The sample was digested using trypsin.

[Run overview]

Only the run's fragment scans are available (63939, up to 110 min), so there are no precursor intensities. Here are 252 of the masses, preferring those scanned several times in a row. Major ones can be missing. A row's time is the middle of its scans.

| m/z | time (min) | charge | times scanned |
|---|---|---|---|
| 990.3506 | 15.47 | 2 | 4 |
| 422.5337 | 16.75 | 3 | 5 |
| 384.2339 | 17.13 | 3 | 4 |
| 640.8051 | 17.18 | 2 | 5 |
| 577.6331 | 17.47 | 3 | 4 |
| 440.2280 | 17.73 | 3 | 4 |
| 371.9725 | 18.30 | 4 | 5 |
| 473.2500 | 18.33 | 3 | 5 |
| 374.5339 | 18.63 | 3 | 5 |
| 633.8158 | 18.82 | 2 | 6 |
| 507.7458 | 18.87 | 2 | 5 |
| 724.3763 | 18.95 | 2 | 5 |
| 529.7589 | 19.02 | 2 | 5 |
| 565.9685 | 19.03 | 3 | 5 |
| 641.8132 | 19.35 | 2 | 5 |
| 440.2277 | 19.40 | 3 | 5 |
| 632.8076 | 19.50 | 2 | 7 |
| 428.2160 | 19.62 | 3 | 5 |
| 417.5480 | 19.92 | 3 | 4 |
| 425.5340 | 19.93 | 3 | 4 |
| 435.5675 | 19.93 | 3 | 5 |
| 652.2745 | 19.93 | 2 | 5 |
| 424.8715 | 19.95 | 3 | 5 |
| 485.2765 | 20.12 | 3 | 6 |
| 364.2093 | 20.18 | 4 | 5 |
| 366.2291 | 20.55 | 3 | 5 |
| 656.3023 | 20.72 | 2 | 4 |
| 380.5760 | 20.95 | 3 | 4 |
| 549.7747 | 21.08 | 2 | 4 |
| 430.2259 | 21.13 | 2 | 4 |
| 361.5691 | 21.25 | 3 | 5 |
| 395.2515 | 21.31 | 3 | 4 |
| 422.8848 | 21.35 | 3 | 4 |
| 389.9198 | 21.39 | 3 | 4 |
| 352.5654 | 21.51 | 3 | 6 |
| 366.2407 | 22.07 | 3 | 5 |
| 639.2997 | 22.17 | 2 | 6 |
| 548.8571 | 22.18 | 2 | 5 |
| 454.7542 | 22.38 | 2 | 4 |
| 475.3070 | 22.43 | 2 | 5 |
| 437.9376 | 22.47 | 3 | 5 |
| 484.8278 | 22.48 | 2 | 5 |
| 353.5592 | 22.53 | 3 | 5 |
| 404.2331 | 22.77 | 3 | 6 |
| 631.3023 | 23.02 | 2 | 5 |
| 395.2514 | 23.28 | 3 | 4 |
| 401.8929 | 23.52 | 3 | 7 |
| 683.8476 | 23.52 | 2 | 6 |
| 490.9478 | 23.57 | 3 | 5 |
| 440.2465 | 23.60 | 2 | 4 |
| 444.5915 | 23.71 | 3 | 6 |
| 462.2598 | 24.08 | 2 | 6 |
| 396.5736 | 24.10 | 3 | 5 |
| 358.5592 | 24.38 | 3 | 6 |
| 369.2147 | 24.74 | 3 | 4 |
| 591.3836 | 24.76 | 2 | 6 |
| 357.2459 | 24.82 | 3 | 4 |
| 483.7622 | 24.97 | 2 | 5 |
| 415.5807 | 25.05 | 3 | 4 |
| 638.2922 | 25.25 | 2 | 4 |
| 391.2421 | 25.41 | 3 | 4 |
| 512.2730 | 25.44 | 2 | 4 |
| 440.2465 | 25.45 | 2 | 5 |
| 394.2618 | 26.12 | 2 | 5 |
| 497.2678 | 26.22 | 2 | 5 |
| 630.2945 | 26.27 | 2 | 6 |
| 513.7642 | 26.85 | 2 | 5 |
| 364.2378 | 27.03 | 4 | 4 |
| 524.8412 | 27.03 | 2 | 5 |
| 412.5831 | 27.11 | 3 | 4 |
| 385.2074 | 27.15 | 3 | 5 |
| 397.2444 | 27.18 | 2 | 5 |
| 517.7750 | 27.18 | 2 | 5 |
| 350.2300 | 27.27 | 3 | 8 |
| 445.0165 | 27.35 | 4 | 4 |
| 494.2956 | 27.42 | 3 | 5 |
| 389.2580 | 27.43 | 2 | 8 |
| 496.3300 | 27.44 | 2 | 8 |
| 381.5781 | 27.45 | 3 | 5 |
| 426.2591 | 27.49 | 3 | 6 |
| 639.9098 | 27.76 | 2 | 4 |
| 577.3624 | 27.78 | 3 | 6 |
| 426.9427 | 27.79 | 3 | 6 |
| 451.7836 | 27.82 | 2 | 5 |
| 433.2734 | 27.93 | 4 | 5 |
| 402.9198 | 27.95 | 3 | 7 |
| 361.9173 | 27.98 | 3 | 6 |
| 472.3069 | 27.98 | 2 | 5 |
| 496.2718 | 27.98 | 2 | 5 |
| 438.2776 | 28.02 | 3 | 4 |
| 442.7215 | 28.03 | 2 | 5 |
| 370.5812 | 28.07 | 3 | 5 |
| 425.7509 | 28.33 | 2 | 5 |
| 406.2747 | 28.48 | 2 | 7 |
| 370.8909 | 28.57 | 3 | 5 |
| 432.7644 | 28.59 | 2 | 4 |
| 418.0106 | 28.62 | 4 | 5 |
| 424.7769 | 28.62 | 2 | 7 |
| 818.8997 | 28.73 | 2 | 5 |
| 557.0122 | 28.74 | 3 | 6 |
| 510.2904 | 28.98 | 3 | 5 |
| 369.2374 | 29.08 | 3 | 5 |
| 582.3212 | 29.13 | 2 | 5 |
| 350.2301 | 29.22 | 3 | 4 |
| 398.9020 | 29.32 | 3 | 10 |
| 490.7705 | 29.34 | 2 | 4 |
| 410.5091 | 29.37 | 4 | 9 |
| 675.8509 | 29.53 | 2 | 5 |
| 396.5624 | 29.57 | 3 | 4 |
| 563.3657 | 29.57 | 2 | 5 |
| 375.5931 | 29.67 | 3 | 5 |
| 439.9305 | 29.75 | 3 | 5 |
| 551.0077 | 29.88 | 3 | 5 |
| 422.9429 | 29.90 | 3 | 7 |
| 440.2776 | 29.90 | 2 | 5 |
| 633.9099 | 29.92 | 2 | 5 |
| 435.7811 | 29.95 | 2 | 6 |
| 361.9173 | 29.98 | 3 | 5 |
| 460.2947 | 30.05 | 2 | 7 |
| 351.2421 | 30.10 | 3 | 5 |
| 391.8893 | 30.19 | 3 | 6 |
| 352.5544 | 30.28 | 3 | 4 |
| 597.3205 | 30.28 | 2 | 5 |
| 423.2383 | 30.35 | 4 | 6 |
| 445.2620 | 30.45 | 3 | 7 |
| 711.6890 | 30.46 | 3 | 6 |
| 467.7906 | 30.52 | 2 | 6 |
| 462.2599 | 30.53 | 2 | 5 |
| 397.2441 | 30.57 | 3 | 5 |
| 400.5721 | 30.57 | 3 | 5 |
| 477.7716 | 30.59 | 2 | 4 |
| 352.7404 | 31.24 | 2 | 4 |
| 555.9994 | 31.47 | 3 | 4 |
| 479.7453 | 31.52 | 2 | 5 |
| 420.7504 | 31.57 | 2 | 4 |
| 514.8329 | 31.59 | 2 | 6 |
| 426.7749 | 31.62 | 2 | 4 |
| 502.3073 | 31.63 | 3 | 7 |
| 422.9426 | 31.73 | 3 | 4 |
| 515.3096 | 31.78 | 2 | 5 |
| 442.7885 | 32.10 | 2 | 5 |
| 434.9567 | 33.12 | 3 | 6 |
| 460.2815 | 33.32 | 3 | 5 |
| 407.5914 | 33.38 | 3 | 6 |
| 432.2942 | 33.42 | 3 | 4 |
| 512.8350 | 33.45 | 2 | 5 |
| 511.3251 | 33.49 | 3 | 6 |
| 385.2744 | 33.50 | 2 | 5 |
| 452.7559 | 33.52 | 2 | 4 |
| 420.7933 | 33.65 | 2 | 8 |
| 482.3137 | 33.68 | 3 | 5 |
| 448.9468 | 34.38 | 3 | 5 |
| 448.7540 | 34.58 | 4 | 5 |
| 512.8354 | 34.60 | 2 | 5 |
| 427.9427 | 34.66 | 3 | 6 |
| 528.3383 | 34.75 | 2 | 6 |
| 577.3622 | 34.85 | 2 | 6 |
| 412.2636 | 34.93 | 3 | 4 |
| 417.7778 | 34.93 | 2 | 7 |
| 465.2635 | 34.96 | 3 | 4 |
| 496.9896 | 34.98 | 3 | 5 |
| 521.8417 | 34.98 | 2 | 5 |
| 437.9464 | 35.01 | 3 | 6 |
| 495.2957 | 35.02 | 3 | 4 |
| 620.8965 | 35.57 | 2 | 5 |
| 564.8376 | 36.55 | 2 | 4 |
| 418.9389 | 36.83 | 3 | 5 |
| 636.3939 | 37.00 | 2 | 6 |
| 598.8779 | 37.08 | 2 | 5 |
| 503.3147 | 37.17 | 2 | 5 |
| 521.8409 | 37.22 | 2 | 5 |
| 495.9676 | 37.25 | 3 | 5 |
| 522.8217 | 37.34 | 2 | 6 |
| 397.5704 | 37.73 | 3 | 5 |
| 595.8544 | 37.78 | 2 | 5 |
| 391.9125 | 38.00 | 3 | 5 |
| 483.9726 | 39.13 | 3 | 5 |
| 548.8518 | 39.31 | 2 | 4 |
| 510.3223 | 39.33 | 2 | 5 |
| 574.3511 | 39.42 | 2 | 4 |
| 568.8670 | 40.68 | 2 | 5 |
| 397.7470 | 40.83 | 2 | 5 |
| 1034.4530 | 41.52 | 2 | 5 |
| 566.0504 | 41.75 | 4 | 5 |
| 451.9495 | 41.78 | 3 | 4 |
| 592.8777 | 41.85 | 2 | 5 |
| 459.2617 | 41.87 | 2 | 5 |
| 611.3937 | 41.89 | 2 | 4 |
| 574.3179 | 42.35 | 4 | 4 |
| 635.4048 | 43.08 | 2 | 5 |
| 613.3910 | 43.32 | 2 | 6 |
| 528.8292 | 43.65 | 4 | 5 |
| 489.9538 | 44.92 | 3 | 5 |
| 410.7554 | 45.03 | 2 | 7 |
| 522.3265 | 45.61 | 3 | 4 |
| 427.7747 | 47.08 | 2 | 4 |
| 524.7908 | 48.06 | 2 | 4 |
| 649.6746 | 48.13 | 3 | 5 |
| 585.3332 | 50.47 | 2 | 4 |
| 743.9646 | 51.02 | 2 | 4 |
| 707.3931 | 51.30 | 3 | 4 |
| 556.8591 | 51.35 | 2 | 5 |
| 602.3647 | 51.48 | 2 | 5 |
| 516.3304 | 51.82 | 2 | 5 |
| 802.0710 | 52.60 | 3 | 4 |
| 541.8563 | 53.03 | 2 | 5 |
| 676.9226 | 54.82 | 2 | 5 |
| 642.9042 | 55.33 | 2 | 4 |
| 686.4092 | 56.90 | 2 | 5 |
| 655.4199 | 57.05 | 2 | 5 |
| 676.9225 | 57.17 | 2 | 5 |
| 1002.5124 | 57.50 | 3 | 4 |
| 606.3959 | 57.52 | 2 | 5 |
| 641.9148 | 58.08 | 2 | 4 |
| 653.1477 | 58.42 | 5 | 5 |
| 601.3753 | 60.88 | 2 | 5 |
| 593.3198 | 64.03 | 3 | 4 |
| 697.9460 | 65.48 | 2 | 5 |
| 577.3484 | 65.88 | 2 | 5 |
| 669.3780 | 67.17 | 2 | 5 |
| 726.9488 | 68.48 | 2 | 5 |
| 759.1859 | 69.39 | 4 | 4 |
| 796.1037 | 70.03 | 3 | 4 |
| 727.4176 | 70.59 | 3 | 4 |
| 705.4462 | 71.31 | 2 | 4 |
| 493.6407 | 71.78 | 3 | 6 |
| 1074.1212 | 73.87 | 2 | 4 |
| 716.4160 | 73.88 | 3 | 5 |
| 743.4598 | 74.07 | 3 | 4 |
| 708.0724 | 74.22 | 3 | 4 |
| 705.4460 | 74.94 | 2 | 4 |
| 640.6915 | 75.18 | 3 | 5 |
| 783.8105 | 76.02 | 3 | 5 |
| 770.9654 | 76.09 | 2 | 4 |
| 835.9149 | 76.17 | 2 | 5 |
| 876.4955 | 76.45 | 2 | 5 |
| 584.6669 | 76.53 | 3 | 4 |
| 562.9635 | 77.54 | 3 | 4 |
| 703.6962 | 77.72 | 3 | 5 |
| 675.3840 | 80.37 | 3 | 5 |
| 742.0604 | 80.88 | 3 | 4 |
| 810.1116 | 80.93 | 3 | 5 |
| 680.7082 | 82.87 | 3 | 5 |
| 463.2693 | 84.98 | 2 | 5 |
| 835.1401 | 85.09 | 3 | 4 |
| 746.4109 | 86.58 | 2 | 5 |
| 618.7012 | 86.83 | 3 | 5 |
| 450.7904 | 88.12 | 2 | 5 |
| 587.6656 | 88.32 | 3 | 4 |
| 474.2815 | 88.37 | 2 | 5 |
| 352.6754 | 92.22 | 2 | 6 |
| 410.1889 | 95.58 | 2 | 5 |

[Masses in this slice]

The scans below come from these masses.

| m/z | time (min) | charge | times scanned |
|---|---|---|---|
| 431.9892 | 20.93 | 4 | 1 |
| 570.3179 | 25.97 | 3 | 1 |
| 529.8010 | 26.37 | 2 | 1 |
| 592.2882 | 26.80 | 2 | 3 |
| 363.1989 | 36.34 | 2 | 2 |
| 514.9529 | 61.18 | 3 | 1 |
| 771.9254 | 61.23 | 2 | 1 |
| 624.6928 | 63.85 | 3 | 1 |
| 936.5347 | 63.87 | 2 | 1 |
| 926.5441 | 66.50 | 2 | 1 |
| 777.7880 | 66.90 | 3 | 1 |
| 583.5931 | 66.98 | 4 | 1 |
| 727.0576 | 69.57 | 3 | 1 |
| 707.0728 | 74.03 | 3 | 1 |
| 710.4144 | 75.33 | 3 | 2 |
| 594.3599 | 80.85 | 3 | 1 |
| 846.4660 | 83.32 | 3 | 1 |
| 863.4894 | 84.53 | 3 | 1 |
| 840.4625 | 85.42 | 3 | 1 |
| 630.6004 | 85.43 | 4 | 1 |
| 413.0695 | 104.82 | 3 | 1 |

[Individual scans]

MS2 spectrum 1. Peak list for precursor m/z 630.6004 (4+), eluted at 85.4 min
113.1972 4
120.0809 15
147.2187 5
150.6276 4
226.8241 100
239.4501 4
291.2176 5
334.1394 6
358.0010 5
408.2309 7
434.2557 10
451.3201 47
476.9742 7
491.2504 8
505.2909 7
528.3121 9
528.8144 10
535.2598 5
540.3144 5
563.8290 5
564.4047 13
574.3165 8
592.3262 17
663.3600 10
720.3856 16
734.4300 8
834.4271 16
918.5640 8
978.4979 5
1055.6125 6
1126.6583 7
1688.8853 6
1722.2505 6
Marked peaks:
y1 +K(+304.21): 451.3201
y2 +I: 564.4047
y6: 918.5640
y7 +H: 1055.6125
y7++: 528.3121
y8 +A: 1126.6583
y8++: 563.8290
y11++ +DLL: 734.4300
b1 +(+304.21)-E: 434.2557
b2 +A: 505.2909
b3 +S: 592.3262
b4 +A: 663.3600
b5 +G: 720.3856
b6 +N: 834.4271
b14: 1688.8853
b17++ +D(-18.01)GL: 978.4979
b3-H2O: 574.3165
int FAD: 334.1394
immonium F: 120.0809
y7++ iso1: 528.8144
Likeliest peptide: (+304.21)-EASAGNFADLLAHSD(-18.01)GLIK(+304.21)
ID confidence: 55%
Not ruled out: (+304.21)-EASAGNFADLLAHS(-18.01)DGLIK(+304.21) (prob. 30%); something unlisted (prob. 15%)
The site of the modification is ambiguous.

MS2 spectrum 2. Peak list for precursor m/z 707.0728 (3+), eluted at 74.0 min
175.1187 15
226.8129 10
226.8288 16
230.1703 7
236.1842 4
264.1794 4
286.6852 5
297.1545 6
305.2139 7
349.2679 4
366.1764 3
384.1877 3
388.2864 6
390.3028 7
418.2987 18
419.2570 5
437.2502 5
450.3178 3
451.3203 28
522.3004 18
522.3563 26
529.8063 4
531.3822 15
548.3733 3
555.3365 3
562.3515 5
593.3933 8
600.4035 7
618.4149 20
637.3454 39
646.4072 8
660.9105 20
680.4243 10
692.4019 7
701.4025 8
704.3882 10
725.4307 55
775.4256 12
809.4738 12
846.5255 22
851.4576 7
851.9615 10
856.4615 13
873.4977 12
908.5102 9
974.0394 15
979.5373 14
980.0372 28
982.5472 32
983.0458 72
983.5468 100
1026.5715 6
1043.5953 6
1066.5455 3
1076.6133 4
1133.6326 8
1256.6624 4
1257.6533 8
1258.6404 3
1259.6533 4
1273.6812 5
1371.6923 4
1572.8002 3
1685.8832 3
Marked peaks:
y1 +R: 175.1187
y4++ +QIR: 286.6852
y5 +E: 701.4025
y7 +TA: 873.4977
y7++: 437.2502
y9 +GL: 1043.5953
y9++: 522.3004
y11 +TE: 1273.6812
y11++: 637.3454
y15++: 851.4576
b1 +(+304.21)-I: 418.2987
b2 +L: 531.3822
b3 +S: 618.4149
b5 +ID: 846.5255
b7 +TE: 1076.6133
b8 +G: 1133.6326
y4-NH3: 555.3365
y7-NH3: 856.4615
y9-NH3: 1026.5715
y11-NH3: 1256.6624
y12-NH3: 1371.6923
b3-H2O: 600.4035
a1: 390.3028
tag ion: 305.2139
y15++ iso1: 851.9615
Likeliest peptide: (+304.21)-ILSIDTEGLTAEQIRR
ID confidence: 99%

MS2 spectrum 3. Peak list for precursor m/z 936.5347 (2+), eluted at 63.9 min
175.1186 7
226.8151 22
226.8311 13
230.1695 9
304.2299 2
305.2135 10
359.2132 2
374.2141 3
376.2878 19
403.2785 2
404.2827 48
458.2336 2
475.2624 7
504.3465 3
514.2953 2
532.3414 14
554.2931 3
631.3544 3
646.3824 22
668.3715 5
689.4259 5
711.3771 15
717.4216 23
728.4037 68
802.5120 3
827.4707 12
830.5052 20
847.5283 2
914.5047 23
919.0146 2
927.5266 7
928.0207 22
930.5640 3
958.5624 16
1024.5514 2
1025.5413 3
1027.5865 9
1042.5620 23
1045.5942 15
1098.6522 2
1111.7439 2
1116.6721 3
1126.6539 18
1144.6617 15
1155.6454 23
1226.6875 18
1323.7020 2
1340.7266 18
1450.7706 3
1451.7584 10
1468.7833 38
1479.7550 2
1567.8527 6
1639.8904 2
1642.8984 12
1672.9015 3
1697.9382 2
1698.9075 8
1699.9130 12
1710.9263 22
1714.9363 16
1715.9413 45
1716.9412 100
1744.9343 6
Marked peaks:
y1 +R: 175.1186
y3 +QA: 374.2141
y4 +T: 475.2624
y6 +GV: 631.3544
y7 +P: 728.4037
y8 +V: 827.4707
y9 +S: 914.5047
y10 +Q: 1042.5620
y11 +L: 1155.6454
y12 +A: 1226.6875
y13 +N: 1340.7266
y14 +Q: 1468.7833
b1 +(+304.21)-V: 404.2827
b2 +Q: 532.3414
b3 +N: 646.3824
b4 +A: 717.4216
b5 +L: 830.5052
b6 +Q: 958.5624
b7 +S: 1045.5942
b8 +V: 1144.6617
b14: 1697.9382
y4-NH3: 458.2336
y7-NH3: 711.3771
y10-H2O: 1024.5514
y10-NH3: 1025.5413
y13-NH3: 1323.7020
y14-H2O: 1450.7706
y14-NH3: 1451.7584
b7-H2O: 1027.5865
b8-H2O: 1126.6539
a1: 376.2878
a2: 504.3465
a4: 689.4259
a5: 802.5120
a6: 930.5640
a8: 1116.6721
precursor-H2O++: 927.5266
precursor-NH3++: 928.0207
int PGVTQA: 554.2931
tag ion: 305.2135
Likeliest peptide: (+304.21)-VQNALQSVPGVTQAR
ID confidence: 99%

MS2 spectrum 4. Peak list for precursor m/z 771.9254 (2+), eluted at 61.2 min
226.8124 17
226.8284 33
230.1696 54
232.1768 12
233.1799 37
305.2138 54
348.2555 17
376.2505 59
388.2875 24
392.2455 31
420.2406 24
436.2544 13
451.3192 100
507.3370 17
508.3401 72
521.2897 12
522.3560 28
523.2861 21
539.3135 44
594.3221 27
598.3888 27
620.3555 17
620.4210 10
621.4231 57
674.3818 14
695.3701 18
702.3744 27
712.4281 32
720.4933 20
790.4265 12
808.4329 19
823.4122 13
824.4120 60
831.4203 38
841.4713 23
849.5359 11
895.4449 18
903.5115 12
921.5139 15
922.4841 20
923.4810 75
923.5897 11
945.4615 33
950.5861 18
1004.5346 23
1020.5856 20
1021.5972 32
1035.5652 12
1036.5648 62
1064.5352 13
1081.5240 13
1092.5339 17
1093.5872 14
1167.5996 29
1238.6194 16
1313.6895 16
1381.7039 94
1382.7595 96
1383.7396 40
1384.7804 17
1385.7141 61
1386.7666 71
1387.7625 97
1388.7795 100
Marked peaks:
y1 +K(+304.21): 451.3192
y2 +F: 598.3888
y3 +N: 712.4281
y4 +E: 841.4713
y5 +Y: 1004.5346
y6 +Y: 1167.5996
b1 +(+304.21)-A: 376.2505
b2 +Y: 539.3135
b3 +Y: 702.3744
b4 +E: 831.4203
b5 +N: 945.4615
b6 +F: 1092.5339
a1: 348.2555
a3: 674.3818
a6: 1064.5352
tag ion: 305.2138
Likeliest peptide: (+304.21)-AYYENFK(+304.21)
ID confidence: 99%
Looks chimeric with: (+304.21)-SMATEVIGK(+304.21) (2+, m/z 772.45): y2 508.3401, b2 523.2861, b3 594.3221, y3 621.4231, b4 695.3701, y4 720.4933, b5 824.4120, y5 849.5359, b6 923.4810, y6 950.5861, b7 1036.5648, b8 1093.5872

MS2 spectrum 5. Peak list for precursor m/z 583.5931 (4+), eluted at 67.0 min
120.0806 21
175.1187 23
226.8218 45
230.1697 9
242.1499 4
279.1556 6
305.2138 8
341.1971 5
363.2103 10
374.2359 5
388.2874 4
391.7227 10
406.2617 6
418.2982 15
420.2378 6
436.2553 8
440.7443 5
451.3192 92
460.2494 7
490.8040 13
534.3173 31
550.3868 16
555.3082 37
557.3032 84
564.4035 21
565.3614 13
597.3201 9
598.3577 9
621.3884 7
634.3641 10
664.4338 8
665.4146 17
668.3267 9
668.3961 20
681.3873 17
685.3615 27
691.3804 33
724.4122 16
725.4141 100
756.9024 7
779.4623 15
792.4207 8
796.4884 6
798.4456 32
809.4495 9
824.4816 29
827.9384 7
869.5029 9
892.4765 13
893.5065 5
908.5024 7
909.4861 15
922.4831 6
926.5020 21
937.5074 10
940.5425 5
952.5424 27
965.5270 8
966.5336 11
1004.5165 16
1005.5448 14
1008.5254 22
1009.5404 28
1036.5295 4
Marked peaks:
y1 +K(+304.21): 451.3192
y2 +I: 564.4035
b4++: 490.8040
b5++ +S: 534.3173
b8++ +QAD: 691.3804
b9++ +M: 756.9024
b10++ +A: 792.4207
b11++ +A: 827.9384
tag ion: 305.2138
Likeliest peptide: (+304.21)-GDK(+304.21)ASQADMAALIK(+304.21)
ID confidence: 99%
Looks chimeric with: (+304.21)-IFVDEGPSM(+15.99)K(+304.21) (3+, m/z 582.99): y2 598.3577, b3 664.4338, b4 779.4623, b5 908.5024, b6 965.5270

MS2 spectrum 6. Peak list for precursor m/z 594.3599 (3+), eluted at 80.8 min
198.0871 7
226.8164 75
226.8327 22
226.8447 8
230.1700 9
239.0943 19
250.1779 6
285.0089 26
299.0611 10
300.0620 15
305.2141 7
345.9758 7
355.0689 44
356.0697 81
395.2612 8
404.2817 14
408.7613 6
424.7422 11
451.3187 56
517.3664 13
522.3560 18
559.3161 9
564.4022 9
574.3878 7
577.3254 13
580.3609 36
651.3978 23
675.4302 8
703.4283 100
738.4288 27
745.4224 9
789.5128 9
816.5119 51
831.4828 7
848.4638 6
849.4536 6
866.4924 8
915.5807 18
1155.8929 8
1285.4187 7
Marked peaks:
y1 +K(+304.21): 451.3187
y2 +Q(+0.98): 580.3609
y3 +A: 651.3978
y4 +S: 738.4288
y5 +Q: 866.4924
b1 +(+304.21)-V: 404.2817
b2 +L: 517.3664
b3 +G: 574.3878
b4 +E: 703.4283
b5 +I: 816.5119
b6 +V: 915.5807
y5-NH3: 849.4536
y5-H2O++: 424.7422
a4: 675.4302
tag ion: 305.2141
Likeliest peptide: (+304.21)-VLGEIVQSAQ(+0.98)K(+304.21)
ID confidence: 99%

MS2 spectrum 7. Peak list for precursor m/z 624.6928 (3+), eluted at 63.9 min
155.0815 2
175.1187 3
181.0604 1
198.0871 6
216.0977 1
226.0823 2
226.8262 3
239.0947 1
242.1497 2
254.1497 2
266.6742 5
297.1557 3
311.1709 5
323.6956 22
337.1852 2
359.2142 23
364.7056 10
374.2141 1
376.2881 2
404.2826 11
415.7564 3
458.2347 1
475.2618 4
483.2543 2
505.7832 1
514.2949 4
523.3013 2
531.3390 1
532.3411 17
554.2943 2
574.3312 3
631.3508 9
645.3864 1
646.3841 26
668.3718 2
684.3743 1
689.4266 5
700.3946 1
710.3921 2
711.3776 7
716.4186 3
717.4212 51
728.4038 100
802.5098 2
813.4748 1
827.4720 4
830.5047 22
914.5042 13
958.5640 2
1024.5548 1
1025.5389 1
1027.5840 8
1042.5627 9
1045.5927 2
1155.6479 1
The same neutral mass as scan 3, in a different charge state and at about the same time. Shared peaks include scan 3's y3, y4, y6, y7, y8, y9, y10 and y11.
Marked peaks:
y1 +R: 175.1187
y3 +QA: 374.2141
y4 +T: 475.2618
y5 +V: 574.3312
y6 +G: 631.3508
y7 +P: 728.4038
y7++: 364.7056
y8 +V: 827.4720
y9 +S: 914.5042
y10 +Q: 1042.5627
y11 +L: 1155.6479
b1 +(+304.21)-V: 404.2826
b2 +Q: 532.3411
b3 +N: 646.3841
b4 +A: 717.4212
b5 +L: 830.5047
b6 +Q: 958.5640
b7 +S: 1045.5927
y4-NH3: 458.2347
y7-H2O: 710.3921
y7-NH3: 711.3776
y10-H2O: 1024.5548
y10-NH3: 1025.5389
b4-NH3: 700.3946
b5-NH3: 813.4748
b7-H2O: 1027.5840
a1: 376.2881
a4: 689.4266
a5: 802.5098
int PG: 155.0815
int QS-H2O: 198.0871
int QS: 216.0977
int LQ: 242.1497
int VPG: 254.1497
int PGVTQ: 483.2543
int PGVTQA: 554.2943
Likeliest peptide: (+304.21)-VQNALQSVPGVTQAR
ID confidence: 99%

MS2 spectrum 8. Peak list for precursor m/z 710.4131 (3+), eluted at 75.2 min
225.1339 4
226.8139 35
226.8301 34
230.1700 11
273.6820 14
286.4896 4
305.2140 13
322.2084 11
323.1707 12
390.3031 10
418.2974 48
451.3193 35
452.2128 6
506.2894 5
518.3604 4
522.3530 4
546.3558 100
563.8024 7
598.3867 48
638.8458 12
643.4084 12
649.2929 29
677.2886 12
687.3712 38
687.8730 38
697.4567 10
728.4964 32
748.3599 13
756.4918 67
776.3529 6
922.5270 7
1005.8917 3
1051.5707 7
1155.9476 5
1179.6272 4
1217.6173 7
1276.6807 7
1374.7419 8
Marked peaks:
y1 +K(+304.21): 451.3193
y2 +F: 598.3867
y3 +V: 697.4567
y6 +D(-18.01)GA: 922.5270
y7 +E: 1051.5707
y8 +Q: 1179.6272
y9 +P: 1276.6807
y9++: 638.8458
y10++ +P: 687.3712
b1 +(+304.21)-I: 418.2974
b2 +Q: 546.3558
b3 +P: 643.4084
b4 +L: 756.4918
a1: 390.3031
a2: 518.3604
a4: 728.4964
int PPQ: 323.1707
int PPQE: 452.2128
tag ion: 305.2140
y10++ iso1: 687.8730
Likeliest peptide: (+304.21)-IQPLPPQED(-18.01)GAVFK(+304.21)
ID confidence: 80%
Not ruled out: (+304.21)-IQPLPPQE(-18.01)DGAVFK(+304.21) (prob. 5%); something unlisted (prob. 15%)
The site of the modification is ambiguous.

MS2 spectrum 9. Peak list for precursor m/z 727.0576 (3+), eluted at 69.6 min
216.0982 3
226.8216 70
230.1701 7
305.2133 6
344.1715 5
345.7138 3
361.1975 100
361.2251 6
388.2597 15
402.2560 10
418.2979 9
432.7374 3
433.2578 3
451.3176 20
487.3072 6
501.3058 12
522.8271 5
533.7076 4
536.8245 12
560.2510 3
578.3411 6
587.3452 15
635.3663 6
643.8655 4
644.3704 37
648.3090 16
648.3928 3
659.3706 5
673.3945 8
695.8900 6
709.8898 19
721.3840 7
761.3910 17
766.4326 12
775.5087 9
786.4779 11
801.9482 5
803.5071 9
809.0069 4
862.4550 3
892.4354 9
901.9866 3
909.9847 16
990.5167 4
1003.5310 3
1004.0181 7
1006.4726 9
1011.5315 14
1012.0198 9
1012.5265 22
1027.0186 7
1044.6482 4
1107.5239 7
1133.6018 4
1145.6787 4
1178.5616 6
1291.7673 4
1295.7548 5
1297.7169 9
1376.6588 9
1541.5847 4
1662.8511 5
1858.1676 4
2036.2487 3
Marked peaks:
y2 +WR: 361.1975
y5 +ATD: 648.3090
y6 +I: 761.3910
y7 +M: 892.4354
y8 +N: 1006.4726
y9 +T: 1107.5239
y10 +A: 1178.5616
y12 +PT: 1376.6588
b4++: 345.7138
b5 +L: 803.5071
b5++: 402.2560
b7++ +PT: 501.3058
b8++ +A: 536.8245
b9++ +T: 587.3452
b10++ +N: 644.3704
b11++ +M: 709.8898
b12++ +I: 766.4326
b13++ +A: 801.9482
b15++ +TD: 909.9847
y2-NH3: 344.1715
y4-NH3: 560.2510
b4-NH3: 673.3945
b5-NH3: 786.4779
b9-H2O++: 578.3411
b10-H2O++: 635.3663
a5: 775.5087
precursor-NH3+++: 721.3840
int TN: 216.0982
tag ion: 305.2133
Likeliest peptide: (+304.21)-RATGLPTATNMIATDWR
ID confidence: 99%

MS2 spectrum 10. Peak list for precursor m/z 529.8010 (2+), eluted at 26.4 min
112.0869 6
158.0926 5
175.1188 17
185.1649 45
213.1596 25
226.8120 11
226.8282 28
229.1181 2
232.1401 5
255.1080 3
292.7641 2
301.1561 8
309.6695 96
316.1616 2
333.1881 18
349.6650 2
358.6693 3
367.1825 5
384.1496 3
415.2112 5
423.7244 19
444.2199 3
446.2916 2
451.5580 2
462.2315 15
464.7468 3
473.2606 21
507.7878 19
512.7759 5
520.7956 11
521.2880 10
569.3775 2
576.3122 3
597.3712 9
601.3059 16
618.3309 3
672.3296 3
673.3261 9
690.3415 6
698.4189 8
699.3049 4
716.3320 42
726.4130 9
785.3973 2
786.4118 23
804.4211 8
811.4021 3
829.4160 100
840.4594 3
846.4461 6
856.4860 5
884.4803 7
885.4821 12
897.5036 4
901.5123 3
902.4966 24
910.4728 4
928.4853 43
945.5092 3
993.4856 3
Marked peaks:
y1 +R: 175.1188
y2 +G: 232.1401
y3 +T: 333.1881
y4 +E: 462.2315
y5 +R: 618.3309
y5++: 309.6695
y6++ +D: 367.1825
y7 +I: 846.4461
y7++: 423.7244
y8 +V: 945.5092
y8++: 473.2606
b2 +IV: 213.1596
b5 +IDR: 597.3712
b6 +E: 726.4130
b8 +TG: 884.4803
y1-NH3: 158.0926
y3-NH3: 316.1616
y4-H2O: 444.2199
y5-NH3: 601.3059
y5-NH3++: 301.1561
y6-NH3: 716.3320
y6-NH3++: 358.6693
y7-NH3: 829.4160
y7-NH3++: 415.2112
y8-NH3: 928.4853
y8-NH3++: 464.7468
a2: 185.1649
a5: 569.3775
a6: 698.4189
a8: 856.4860
precursor-H2O++: 520.7956
precursor-NH3++: 521.2880
int ID: 229.1181
immonium R-NH3: 112.0869
Likeliest peptide: IVIDRETGR
ID confidence: 99%

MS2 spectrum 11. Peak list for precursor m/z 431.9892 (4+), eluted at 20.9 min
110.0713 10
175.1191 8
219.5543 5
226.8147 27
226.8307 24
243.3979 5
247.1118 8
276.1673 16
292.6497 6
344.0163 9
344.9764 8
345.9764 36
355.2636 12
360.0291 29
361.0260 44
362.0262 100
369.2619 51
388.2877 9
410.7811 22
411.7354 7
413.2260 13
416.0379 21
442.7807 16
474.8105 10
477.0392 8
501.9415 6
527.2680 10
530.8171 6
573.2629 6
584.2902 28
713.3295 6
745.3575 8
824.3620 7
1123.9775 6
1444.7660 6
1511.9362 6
Marked peaks:
y1 +R: 175.1191
y2 +T: 276.1673
y3 +H: 413.2260
y4 +N: 527.2680
y5 +G: 584.2902
y5++: 292.6497
y6 +E: 713.3295
b1++ +(+304.21)-K(+304.21): 369.2619
b2++ +M(+15.99): 442.7807
y7-NH3: 824.3620
immonium H: 110.0713
Likeliest peptide: (+304.21)-K(+304.21)M(+15.99)QEGNHTR
ID confidence: 99%

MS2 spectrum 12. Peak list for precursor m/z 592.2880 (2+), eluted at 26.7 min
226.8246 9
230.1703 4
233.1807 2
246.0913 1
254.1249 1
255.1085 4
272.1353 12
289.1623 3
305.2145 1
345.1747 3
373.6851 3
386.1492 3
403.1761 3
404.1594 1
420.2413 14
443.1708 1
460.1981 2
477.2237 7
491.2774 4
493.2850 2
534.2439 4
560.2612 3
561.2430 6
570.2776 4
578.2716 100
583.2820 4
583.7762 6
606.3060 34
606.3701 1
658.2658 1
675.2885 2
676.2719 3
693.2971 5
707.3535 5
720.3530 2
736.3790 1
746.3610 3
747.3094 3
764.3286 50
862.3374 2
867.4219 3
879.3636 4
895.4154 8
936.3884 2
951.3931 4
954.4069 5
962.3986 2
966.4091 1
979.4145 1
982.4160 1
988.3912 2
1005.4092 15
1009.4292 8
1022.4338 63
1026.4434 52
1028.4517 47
Marked peaks:
y2 +NR: 289.1623
y4 +GM: 477.2237
y5 +T: 578.2716
y6 +D: 693.2971
y7 +A: 764.3286
b1 +(+304.21)-D: 420.2413
b2 +A: 491.2774
b3 +D: 606.3060
b4 +T: 707.3535
b6 +GM: 895.4154
y2-NH3: 272.1353
y3-NH3: 403.1761
y4-NH3: 460.1981
y5-H2O: 560.2612
y5-NH3: 561.2430
y6-H2O: 675.2885
y6-NH3: 676.2719
y7-NH3: 747.3094
b5-H2O: 746.3610
a6: 867.4219
precursor-H2O++: 583.2820
precursor-NH3++: 583.7762
int MN: 246.0913
int TGMN: 404.1594
tag ion: 305.2145
Likeliest peptide: (+304.21)-DADTGMNR
ID confidence: 99%

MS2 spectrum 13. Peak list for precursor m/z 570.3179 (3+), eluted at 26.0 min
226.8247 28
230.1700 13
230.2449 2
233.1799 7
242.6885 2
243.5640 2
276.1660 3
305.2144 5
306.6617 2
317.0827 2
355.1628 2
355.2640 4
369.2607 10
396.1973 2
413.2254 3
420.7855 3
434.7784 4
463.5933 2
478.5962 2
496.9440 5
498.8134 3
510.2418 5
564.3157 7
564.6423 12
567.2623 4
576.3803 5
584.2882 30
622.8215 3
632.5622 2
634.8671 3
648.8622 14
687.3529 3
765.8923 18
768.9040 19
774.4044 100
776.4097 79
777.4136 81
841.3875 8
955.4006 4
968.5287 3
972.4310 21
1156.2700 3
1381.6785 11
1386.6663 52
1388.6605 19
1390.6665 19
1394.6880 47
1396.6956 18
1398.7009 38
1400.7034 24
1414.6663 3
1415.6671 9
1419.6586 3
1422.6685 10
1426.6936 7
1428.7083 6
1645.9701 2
Compared with scan 11, this peptide measures about 16.00 Da lighter. Recurring here: that scan's b1++, y2, y3 and y5. Moved by the same mass, divided by the ion's charge: that scan's b2++ to 434.7784.
Marked peaks:
y2 +TR: 276.1660
y3 +H: 413.2254
y5 +GN: 584.2882
y7 +QE: 841.3875
y8 +M: 972.4310
b1++ +(+304.21)-K(+304.21): 369.2607
b2++ +M: 434.7784
b3++ +Q: 498.8134
b6++ +EGN: 648.8622
y3-NH3: 396.1973
y4-NH3: 510.2418
y5-NH3: 567.2623
y8-NH3: 955.4006
precursor-H2O+++: 564.3157
precursor-NH3+++: 564.6423
tag ion: 305.2144
Likeliest peptide: (+304.21)-K(+304.21)MQEGNHTR
ID confidence: 99%

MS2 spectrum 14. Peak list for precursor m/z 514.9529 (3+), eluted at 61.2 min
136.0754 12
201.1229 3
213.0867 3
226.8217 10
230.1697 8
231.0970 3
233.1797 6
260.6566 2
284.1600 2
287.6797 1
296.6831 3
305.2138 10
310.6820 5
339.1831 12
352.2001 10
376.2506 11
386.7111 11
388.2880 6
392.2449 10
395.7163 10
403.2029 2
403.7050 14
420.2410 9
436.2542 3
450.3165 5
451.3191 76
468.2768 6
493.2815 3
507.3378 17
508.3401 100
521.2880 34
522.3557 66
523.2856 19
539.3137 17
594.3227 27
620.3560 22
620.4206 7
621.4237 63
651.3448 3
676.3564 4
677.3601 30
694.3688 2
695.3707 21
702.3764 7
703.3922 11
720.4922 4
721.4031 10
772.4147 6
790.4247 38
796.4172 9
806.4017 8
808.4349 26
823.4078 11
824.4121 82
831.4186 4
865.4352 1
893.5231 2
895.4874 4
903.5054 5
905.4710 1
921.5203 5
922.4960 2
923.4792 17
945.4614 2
The same neutral mass as scan 4, at another charge and at about the same time. The peaks in common include scan 4's b1, b2, b3, b4, b5 and y1.
Marked peaks:
y1 +K(+304.21): 451.3191
b1 +(+304.21)-A: 376.2506
b2 +Y: 539.3137
b3 +Y: 702.3764
b4 +E: 831.4186
b5 +N: 945.4614
immonium Y: 136.0754
tag ion: 305.2138
Likeliest peptide: (+304.21)-AYYENFK(+304.21)
ID confidence: 90%
Looks chimeric with: (+304.21)-SMATEVIGK(+304.21) (3+, m/z 515.30): y2 508.3401, b2 523.2856, b3 594.3227, y3 621.4237, b4 695.3707, y4 720.4922, b5 824.4121, b6 923.4792

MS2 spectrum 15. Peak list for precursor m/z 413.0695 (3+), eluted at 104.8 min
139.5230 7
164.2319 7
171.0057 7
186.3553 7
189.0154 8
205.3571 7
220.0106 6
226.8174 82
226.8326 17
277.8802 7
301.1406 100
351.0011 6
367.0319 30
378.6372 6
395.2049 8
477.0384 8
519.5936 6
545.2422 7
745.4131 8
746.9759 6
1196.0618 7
Marked peaks: no assignments
Likeliest peptide: unknown

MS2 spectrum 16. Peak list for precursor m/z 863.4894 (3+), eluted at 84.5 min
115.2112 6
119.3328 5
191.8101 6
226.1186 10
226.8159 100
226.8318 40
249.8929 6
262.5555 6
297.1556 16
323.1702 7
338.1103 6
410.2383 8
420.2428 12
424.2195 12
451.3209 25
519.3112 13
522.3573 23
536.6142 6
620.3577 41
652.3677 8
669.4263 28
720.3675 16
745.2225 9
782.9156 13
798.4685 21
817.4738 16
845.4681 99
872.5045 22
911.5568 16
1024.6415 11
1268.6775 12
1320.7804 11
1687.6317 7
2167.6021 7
Marked peaks:
y1 +K(+304.21): 451.3209
y2 +A: 522.3573
y3 +F: 669.4263
y4 +E: 798.4685
y5 +L: 911.5568
y6 +L: 1024.6415
y9 +PQA: 1320.7804
y13++: 872.5045
b1 +(+304.21)-D: 420.2428
b2 +V: 519.3112
b3 +T: 620.3577
b5 +PQ: 845.4681
b9: 1268.6775
a5: 817.4738
int PQ: 226.1186
int PQA: 297.1556
int PQP: 323.1702
int PQAL: 410.2383
int TPQP: 424.2195
int PQALLE: 652.3677
Likeliest peptide: (+304.21)-DVTPQPPQTPQALLEFAK(+304.21)
ID confidence: 99%

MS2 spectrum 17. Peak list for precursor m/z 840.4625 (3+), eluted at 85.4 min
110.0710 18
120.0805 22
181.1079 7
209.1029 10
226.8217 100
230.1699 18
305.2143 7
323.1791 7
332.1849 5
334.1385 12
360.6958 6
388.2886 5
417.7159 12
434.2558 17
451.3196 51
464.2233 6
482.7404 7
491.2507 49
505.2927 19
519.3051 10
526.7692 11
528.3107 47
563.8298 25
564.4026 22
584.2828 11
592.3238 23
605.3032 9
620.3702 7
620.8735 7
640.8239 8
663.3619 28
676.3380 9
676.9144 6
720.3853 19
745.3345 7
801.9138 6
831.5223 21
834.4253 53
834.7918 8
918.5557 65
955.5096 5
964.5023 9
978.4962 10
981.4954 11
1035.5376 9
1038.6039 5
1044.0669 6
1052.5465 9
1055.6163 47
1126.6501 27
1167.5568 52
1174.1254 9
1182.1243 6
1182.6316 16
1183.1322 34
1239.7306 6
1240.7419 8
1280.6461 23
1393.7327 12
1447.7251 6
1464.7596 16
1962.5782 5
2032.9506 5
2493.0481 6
Marked peaks:
y1 +K(+304.21): 451.3196
y2 +I: 564.4026
y5 +D(-18.01)GL: 831.5223
y6 +S: 918.5557
y7 +H: 1055.6163
y7++: 528.3107
y8 +A: 1126.6501
y8++: 563.8298
y9 +L: 1239.7306
y9++: 620.3702
y10++ +L: 676.9144
b1 +(+304.21)-E: 434.2558
b2 +A: 505.2927
b3 +S: 592.3238
b4 +A: 663.3619
b5 +G: 720.3853
b6 +N: 834.4253
b7 +F: 981.4954
b9 +AD: 1167.5568
b10 +L: 1280.6461
b11 +L: 1393.7327
b12 +A: 1464.7596
b17++: 978.4962
y7-H2O++: 519.3051
b12-NH3: 1447.7251
precursor-NH3+++: 834.7918
int AH-CO: 181.1079
int AH: 209.1029
int FAD: 334.1385
immonium H: 110.0710
immonium F: 120.0805
tag ion: 305.2143
y9++ iso1: 620.8735
y9 iso1: 1240.7419
Likeliest peptide: (+304.21)-EASAGNFADLLAHSD(-18.01)GLIK(+304.21)
ID confidence: 85%
Not ruled out: something unlisted (prob. 15%)

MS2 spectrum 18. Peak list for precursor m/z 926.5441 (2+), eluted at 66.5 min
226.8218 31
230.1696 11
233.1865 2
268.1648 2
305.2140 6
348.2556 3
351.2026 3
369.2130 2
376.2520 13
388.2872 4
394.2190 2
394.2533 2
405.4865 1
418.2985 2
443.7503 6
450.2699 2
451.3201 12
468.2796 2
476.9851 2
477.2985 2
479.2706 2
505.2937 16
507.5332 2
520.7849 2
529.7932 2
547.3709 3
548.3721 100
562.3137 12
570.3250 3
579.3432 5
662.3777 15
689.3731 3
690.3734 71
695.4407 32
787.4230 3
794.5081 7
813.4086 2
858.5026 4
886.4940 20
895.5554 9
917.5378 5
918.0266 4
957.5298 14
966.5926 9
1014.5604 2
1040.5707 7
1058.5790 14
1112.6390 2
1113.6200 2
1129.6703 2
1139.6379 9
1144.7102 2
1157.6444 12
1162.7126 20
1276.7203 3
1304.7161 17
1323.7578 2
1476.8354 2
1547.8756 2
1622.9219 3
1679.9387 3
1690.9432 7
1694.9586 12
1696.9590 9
Marked peaks:
y1 +K(+304.21): 451.3201
y2 +P: 548.3721
y3 +F: 695.4407
y4 +V: 794.5081
y5 +T: 895.5554
y6 +A: 966.5926
y8 +PV: 1162.7126
y11 +EGQ: 1476.8354
b1 +(+304.21)-A: 376.2520
b2 +E: 505.2937
b3 +G: 562.3137
b4 +Q: 690.3734
b5 +P: 787.4230
b6 +V: 886.4940
b7 +A: 957.5298
b8 +T: 1058.5790
b9 +V: 1157.6444
b10 +F: 1304.7161
y8-H2O: 1144.7102
b8-H2O: 1040.5707
b9-H2O: 1139.6379
a1: 348.2556
a2: 477.2985
a4: 662.3777
a6: 858.5026
a10: 1276.7203
precursor-H2O++: 917.5378
precursor-NH3++: 918.0266
int PVA: 268.1648
int PVAT: 369.2130
int PVATV: 468.2796
tag ion: 305.2140
Likeliest peptide: (+304.21)-AEGQPVATVFPK(+304.21)
ID confidence: 99%

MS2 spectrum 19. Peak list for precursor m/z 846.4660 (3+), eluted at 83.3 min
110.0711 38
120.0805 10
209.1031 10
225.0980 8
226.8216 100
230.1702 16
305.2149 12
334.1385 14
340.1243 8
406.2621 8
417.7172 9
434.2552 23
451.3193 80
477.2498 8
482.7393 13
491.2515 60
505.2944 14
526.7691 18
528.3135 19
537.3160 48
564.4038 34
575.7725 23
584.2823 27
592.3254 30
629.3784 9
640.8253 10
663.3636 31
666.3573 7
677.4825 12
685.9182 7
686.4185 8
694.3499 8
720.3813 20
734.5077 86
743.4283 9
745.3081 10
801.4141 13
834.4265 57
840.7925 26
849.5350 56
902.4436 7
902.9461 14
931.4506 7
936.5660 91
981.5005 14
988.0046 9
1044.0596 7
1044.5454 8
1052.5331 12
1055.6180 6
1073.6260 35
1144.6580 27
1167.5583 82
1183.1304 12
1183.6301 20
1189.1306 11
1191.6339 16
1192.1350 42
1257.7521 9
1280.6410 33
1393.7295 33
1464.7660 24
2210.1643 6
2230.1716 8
Relative to scan 17, this peptide measures about 18.01 Da heavier. Recurring here: scan 17's b6, b7, b9, b10, b11, b12, y1 and y2. Shifted by that mass, divided by the ion's charge: scan 17's y5 to 849.5350, y6 to 936.5660, y7 to 1073.6260, y7++ to 537.3160, y8 to 1144.6580.
Marked peaks:
y1 +K(+304.21): 451.3193
y2 +I: 564.4038
y3 +L: 677.4825
y4 +G: 734.5077
y5 +D: 849.5350
y6 +S: 936.5660
y7 +H: 1073.6260
y7++: 537.3160
y8 +A: 1144.6580
y9 +L: 1257.7521
y9++: 629.3784
y10++ +L: 685.9182
y11++ +D: 743.4283
b1 +(+304.21)-E: 434.2552
b2 +A: 505.2944
b3 +S: 592.3254
b4 +A: 663.3636
b5 +G: 720.3813
b6 +N: 834.4265
b7 +F: 981.5005
b8 +A: 1052.5331
b9 +D: 1167.5583
b10 +L: 1280.6410
b11 +L: 1393.7295
b12 +A: 1464.7660
b13++ +H: 801.4141
b15++ +SD: 902.4436
y7-H2O: 1055.6180
y7-H2O++: 528.3135
a1: 406.2621
precursor-NH3+++: 840.7925
int AH: 209.1031
int HS: 225.0980
int FAD: 334.1385
int HSD: 340.1243
immonium H: 110.0711
immonium F: 120.0805
tag ion: 305.2149
y10++ iso1: 686.4185
b15++ iso1: 902.9461
Likeliest peptide: (+304.21)-EASAGNFADLLAHSDGLIK(+304.21)
ID confidence: 99%

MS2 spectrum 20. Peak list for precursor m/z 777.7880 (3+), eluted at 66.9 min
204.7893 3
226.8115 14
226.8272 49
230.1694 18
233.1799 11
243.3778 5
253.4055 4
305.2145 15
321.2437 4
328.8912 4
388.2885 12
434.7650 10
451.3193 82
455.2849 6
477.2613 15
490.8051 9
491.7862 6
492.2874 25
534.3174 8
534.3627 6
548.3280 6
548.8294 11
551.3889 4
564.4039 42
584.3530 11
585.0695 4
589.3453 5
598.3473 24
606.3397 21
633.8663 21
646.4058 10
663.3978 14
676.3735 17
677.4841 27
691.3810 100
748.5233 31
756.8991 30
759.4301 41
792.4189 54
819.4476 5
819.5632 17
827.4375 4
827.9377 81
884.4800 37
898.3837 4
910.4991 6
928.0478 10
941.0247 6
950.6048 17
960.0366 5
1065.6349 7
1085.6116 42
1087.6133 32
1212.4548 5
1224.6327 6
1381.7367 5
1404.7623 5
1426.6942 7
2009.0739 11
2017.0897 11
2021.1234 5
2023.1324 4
The same neutral mass as scan 5, in a different charge state and at about the same time. Shared peaks include scan 5's b4++, b5++, b8++, b9++, b10++, b11++, y1 and y2.
Marked peaks:
y1 +K(+304.21): 451.3193
y2 +I: 564.4039
y3 +L: 677.4841
y4 +A: 748.5233
y5 +A: 819.5632
y6 +M: 950.6048
y7 +D: 1065.6349
y10++ +SQA: 676.3735
y12++ +K(+304.21)A: 928.0478
b2 +(+304.21)-GD: 477.2613
b3++ +K(+304.21): 455.2849
b4++ +A: 490.8051
b5++ +S: 534.3174
b6++ +Q: 598.3473
b7++ +A: 633.8663
b8 +D: 1381.7367
b8++: 691.3810
b9++ +M: 756.8991
b10++ +A: 792.4189
b11++ +A: 827.9377
b12++ +L: 884.4800
b13++ +I: 941.0247
y11-H2O: 1404.7623
b6-H2O++: 589.3453
tag ion: 305.2145
Likeliest peptide: (+304.21)-GDK(+304.21)ASQADMAALIK(+304.21)
ID confidence: 99%

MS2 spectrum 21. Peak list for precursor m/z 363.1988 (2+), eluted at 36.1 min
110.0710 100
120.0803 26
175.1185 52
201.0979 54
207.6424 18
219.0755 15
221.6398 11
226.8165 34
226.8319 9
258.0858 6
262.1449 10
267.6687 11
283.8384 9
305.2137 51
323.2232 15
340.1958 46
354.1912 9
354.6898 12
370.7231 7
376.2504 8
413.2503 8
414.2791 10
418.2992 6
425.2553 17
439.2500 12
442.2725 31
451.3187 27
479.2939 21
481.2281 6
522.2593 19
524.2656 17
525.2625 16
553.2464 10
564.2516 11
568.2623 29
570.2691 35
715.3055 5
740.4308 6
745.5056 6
Marked peaks: no assignments
Likeliest peptide: not identified

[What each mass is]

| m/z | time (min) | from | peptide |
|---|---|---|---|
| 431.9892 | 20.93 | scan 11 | (+304.21)-K(+304.21)M(+15.99)QEGNHTR |
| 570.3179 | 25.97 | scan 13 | (+304.21)-K(+304.21)MQEGNHTR |
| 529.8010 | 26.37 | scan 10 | IVIDRETGR |
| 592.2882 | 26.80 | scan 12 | (+304.21)-DADTGMNR |
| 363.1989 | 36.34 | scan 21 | not assigned |
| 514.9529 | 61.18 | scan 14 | (+304.21)-AYYENFK(+304.21) |
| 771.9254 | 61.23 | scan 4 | (+304.21)-AYYENFK(+304.21) |
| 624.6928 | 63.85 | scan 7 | (+304.21)-VQNALQSVPGVTQAR |
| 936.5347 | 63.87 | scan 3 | (+304.21)-VQNALQSVPGVTQAR |
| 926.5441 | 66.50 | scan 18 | (+304.21)-AEGQPVATVFPK(+304.21) |
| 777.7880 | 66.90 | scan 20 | (+304.21)-GDK(+304.21)ASQADMAALIK(+304.21) |
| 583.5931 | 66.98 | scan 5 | (+304.21)-GDK(+304.21)ASQADMAALIK(+304.21) |
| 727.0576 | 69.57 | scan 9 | (+304.21)-RATGLPTATNMIATDWR |
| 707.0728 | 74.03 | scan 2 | (+304.21)-ILSIDTEGLTAEQIRR |
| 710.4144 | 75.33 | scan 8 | (+304.21)-IQPLPPQED(-18.01)GAVFK(+304.21) (site uncertain) |
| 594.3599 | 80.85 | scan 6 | (+304.21)-VLGEIVQSAQ(+0.98)K(+304.21) |
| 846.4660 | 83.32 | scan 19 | (+304.21)-EASAGNFADLLAHSDGLIK(+304.21) |
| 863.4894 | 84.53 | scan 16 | (+304.21)-DVTPQPPQTPQALLEFAK(+304.21) |
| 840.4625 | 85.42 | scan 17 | (+304.21)-EASAGNFADLLAHSD(-18.01)GLIK(+304.21) |
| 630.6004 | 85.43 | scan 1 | (+304.21)-EASAGNFADLLAHSD(-18.01)GLIK(+304.21) (site uncertain) |
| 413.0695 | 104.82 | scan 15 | not assigned |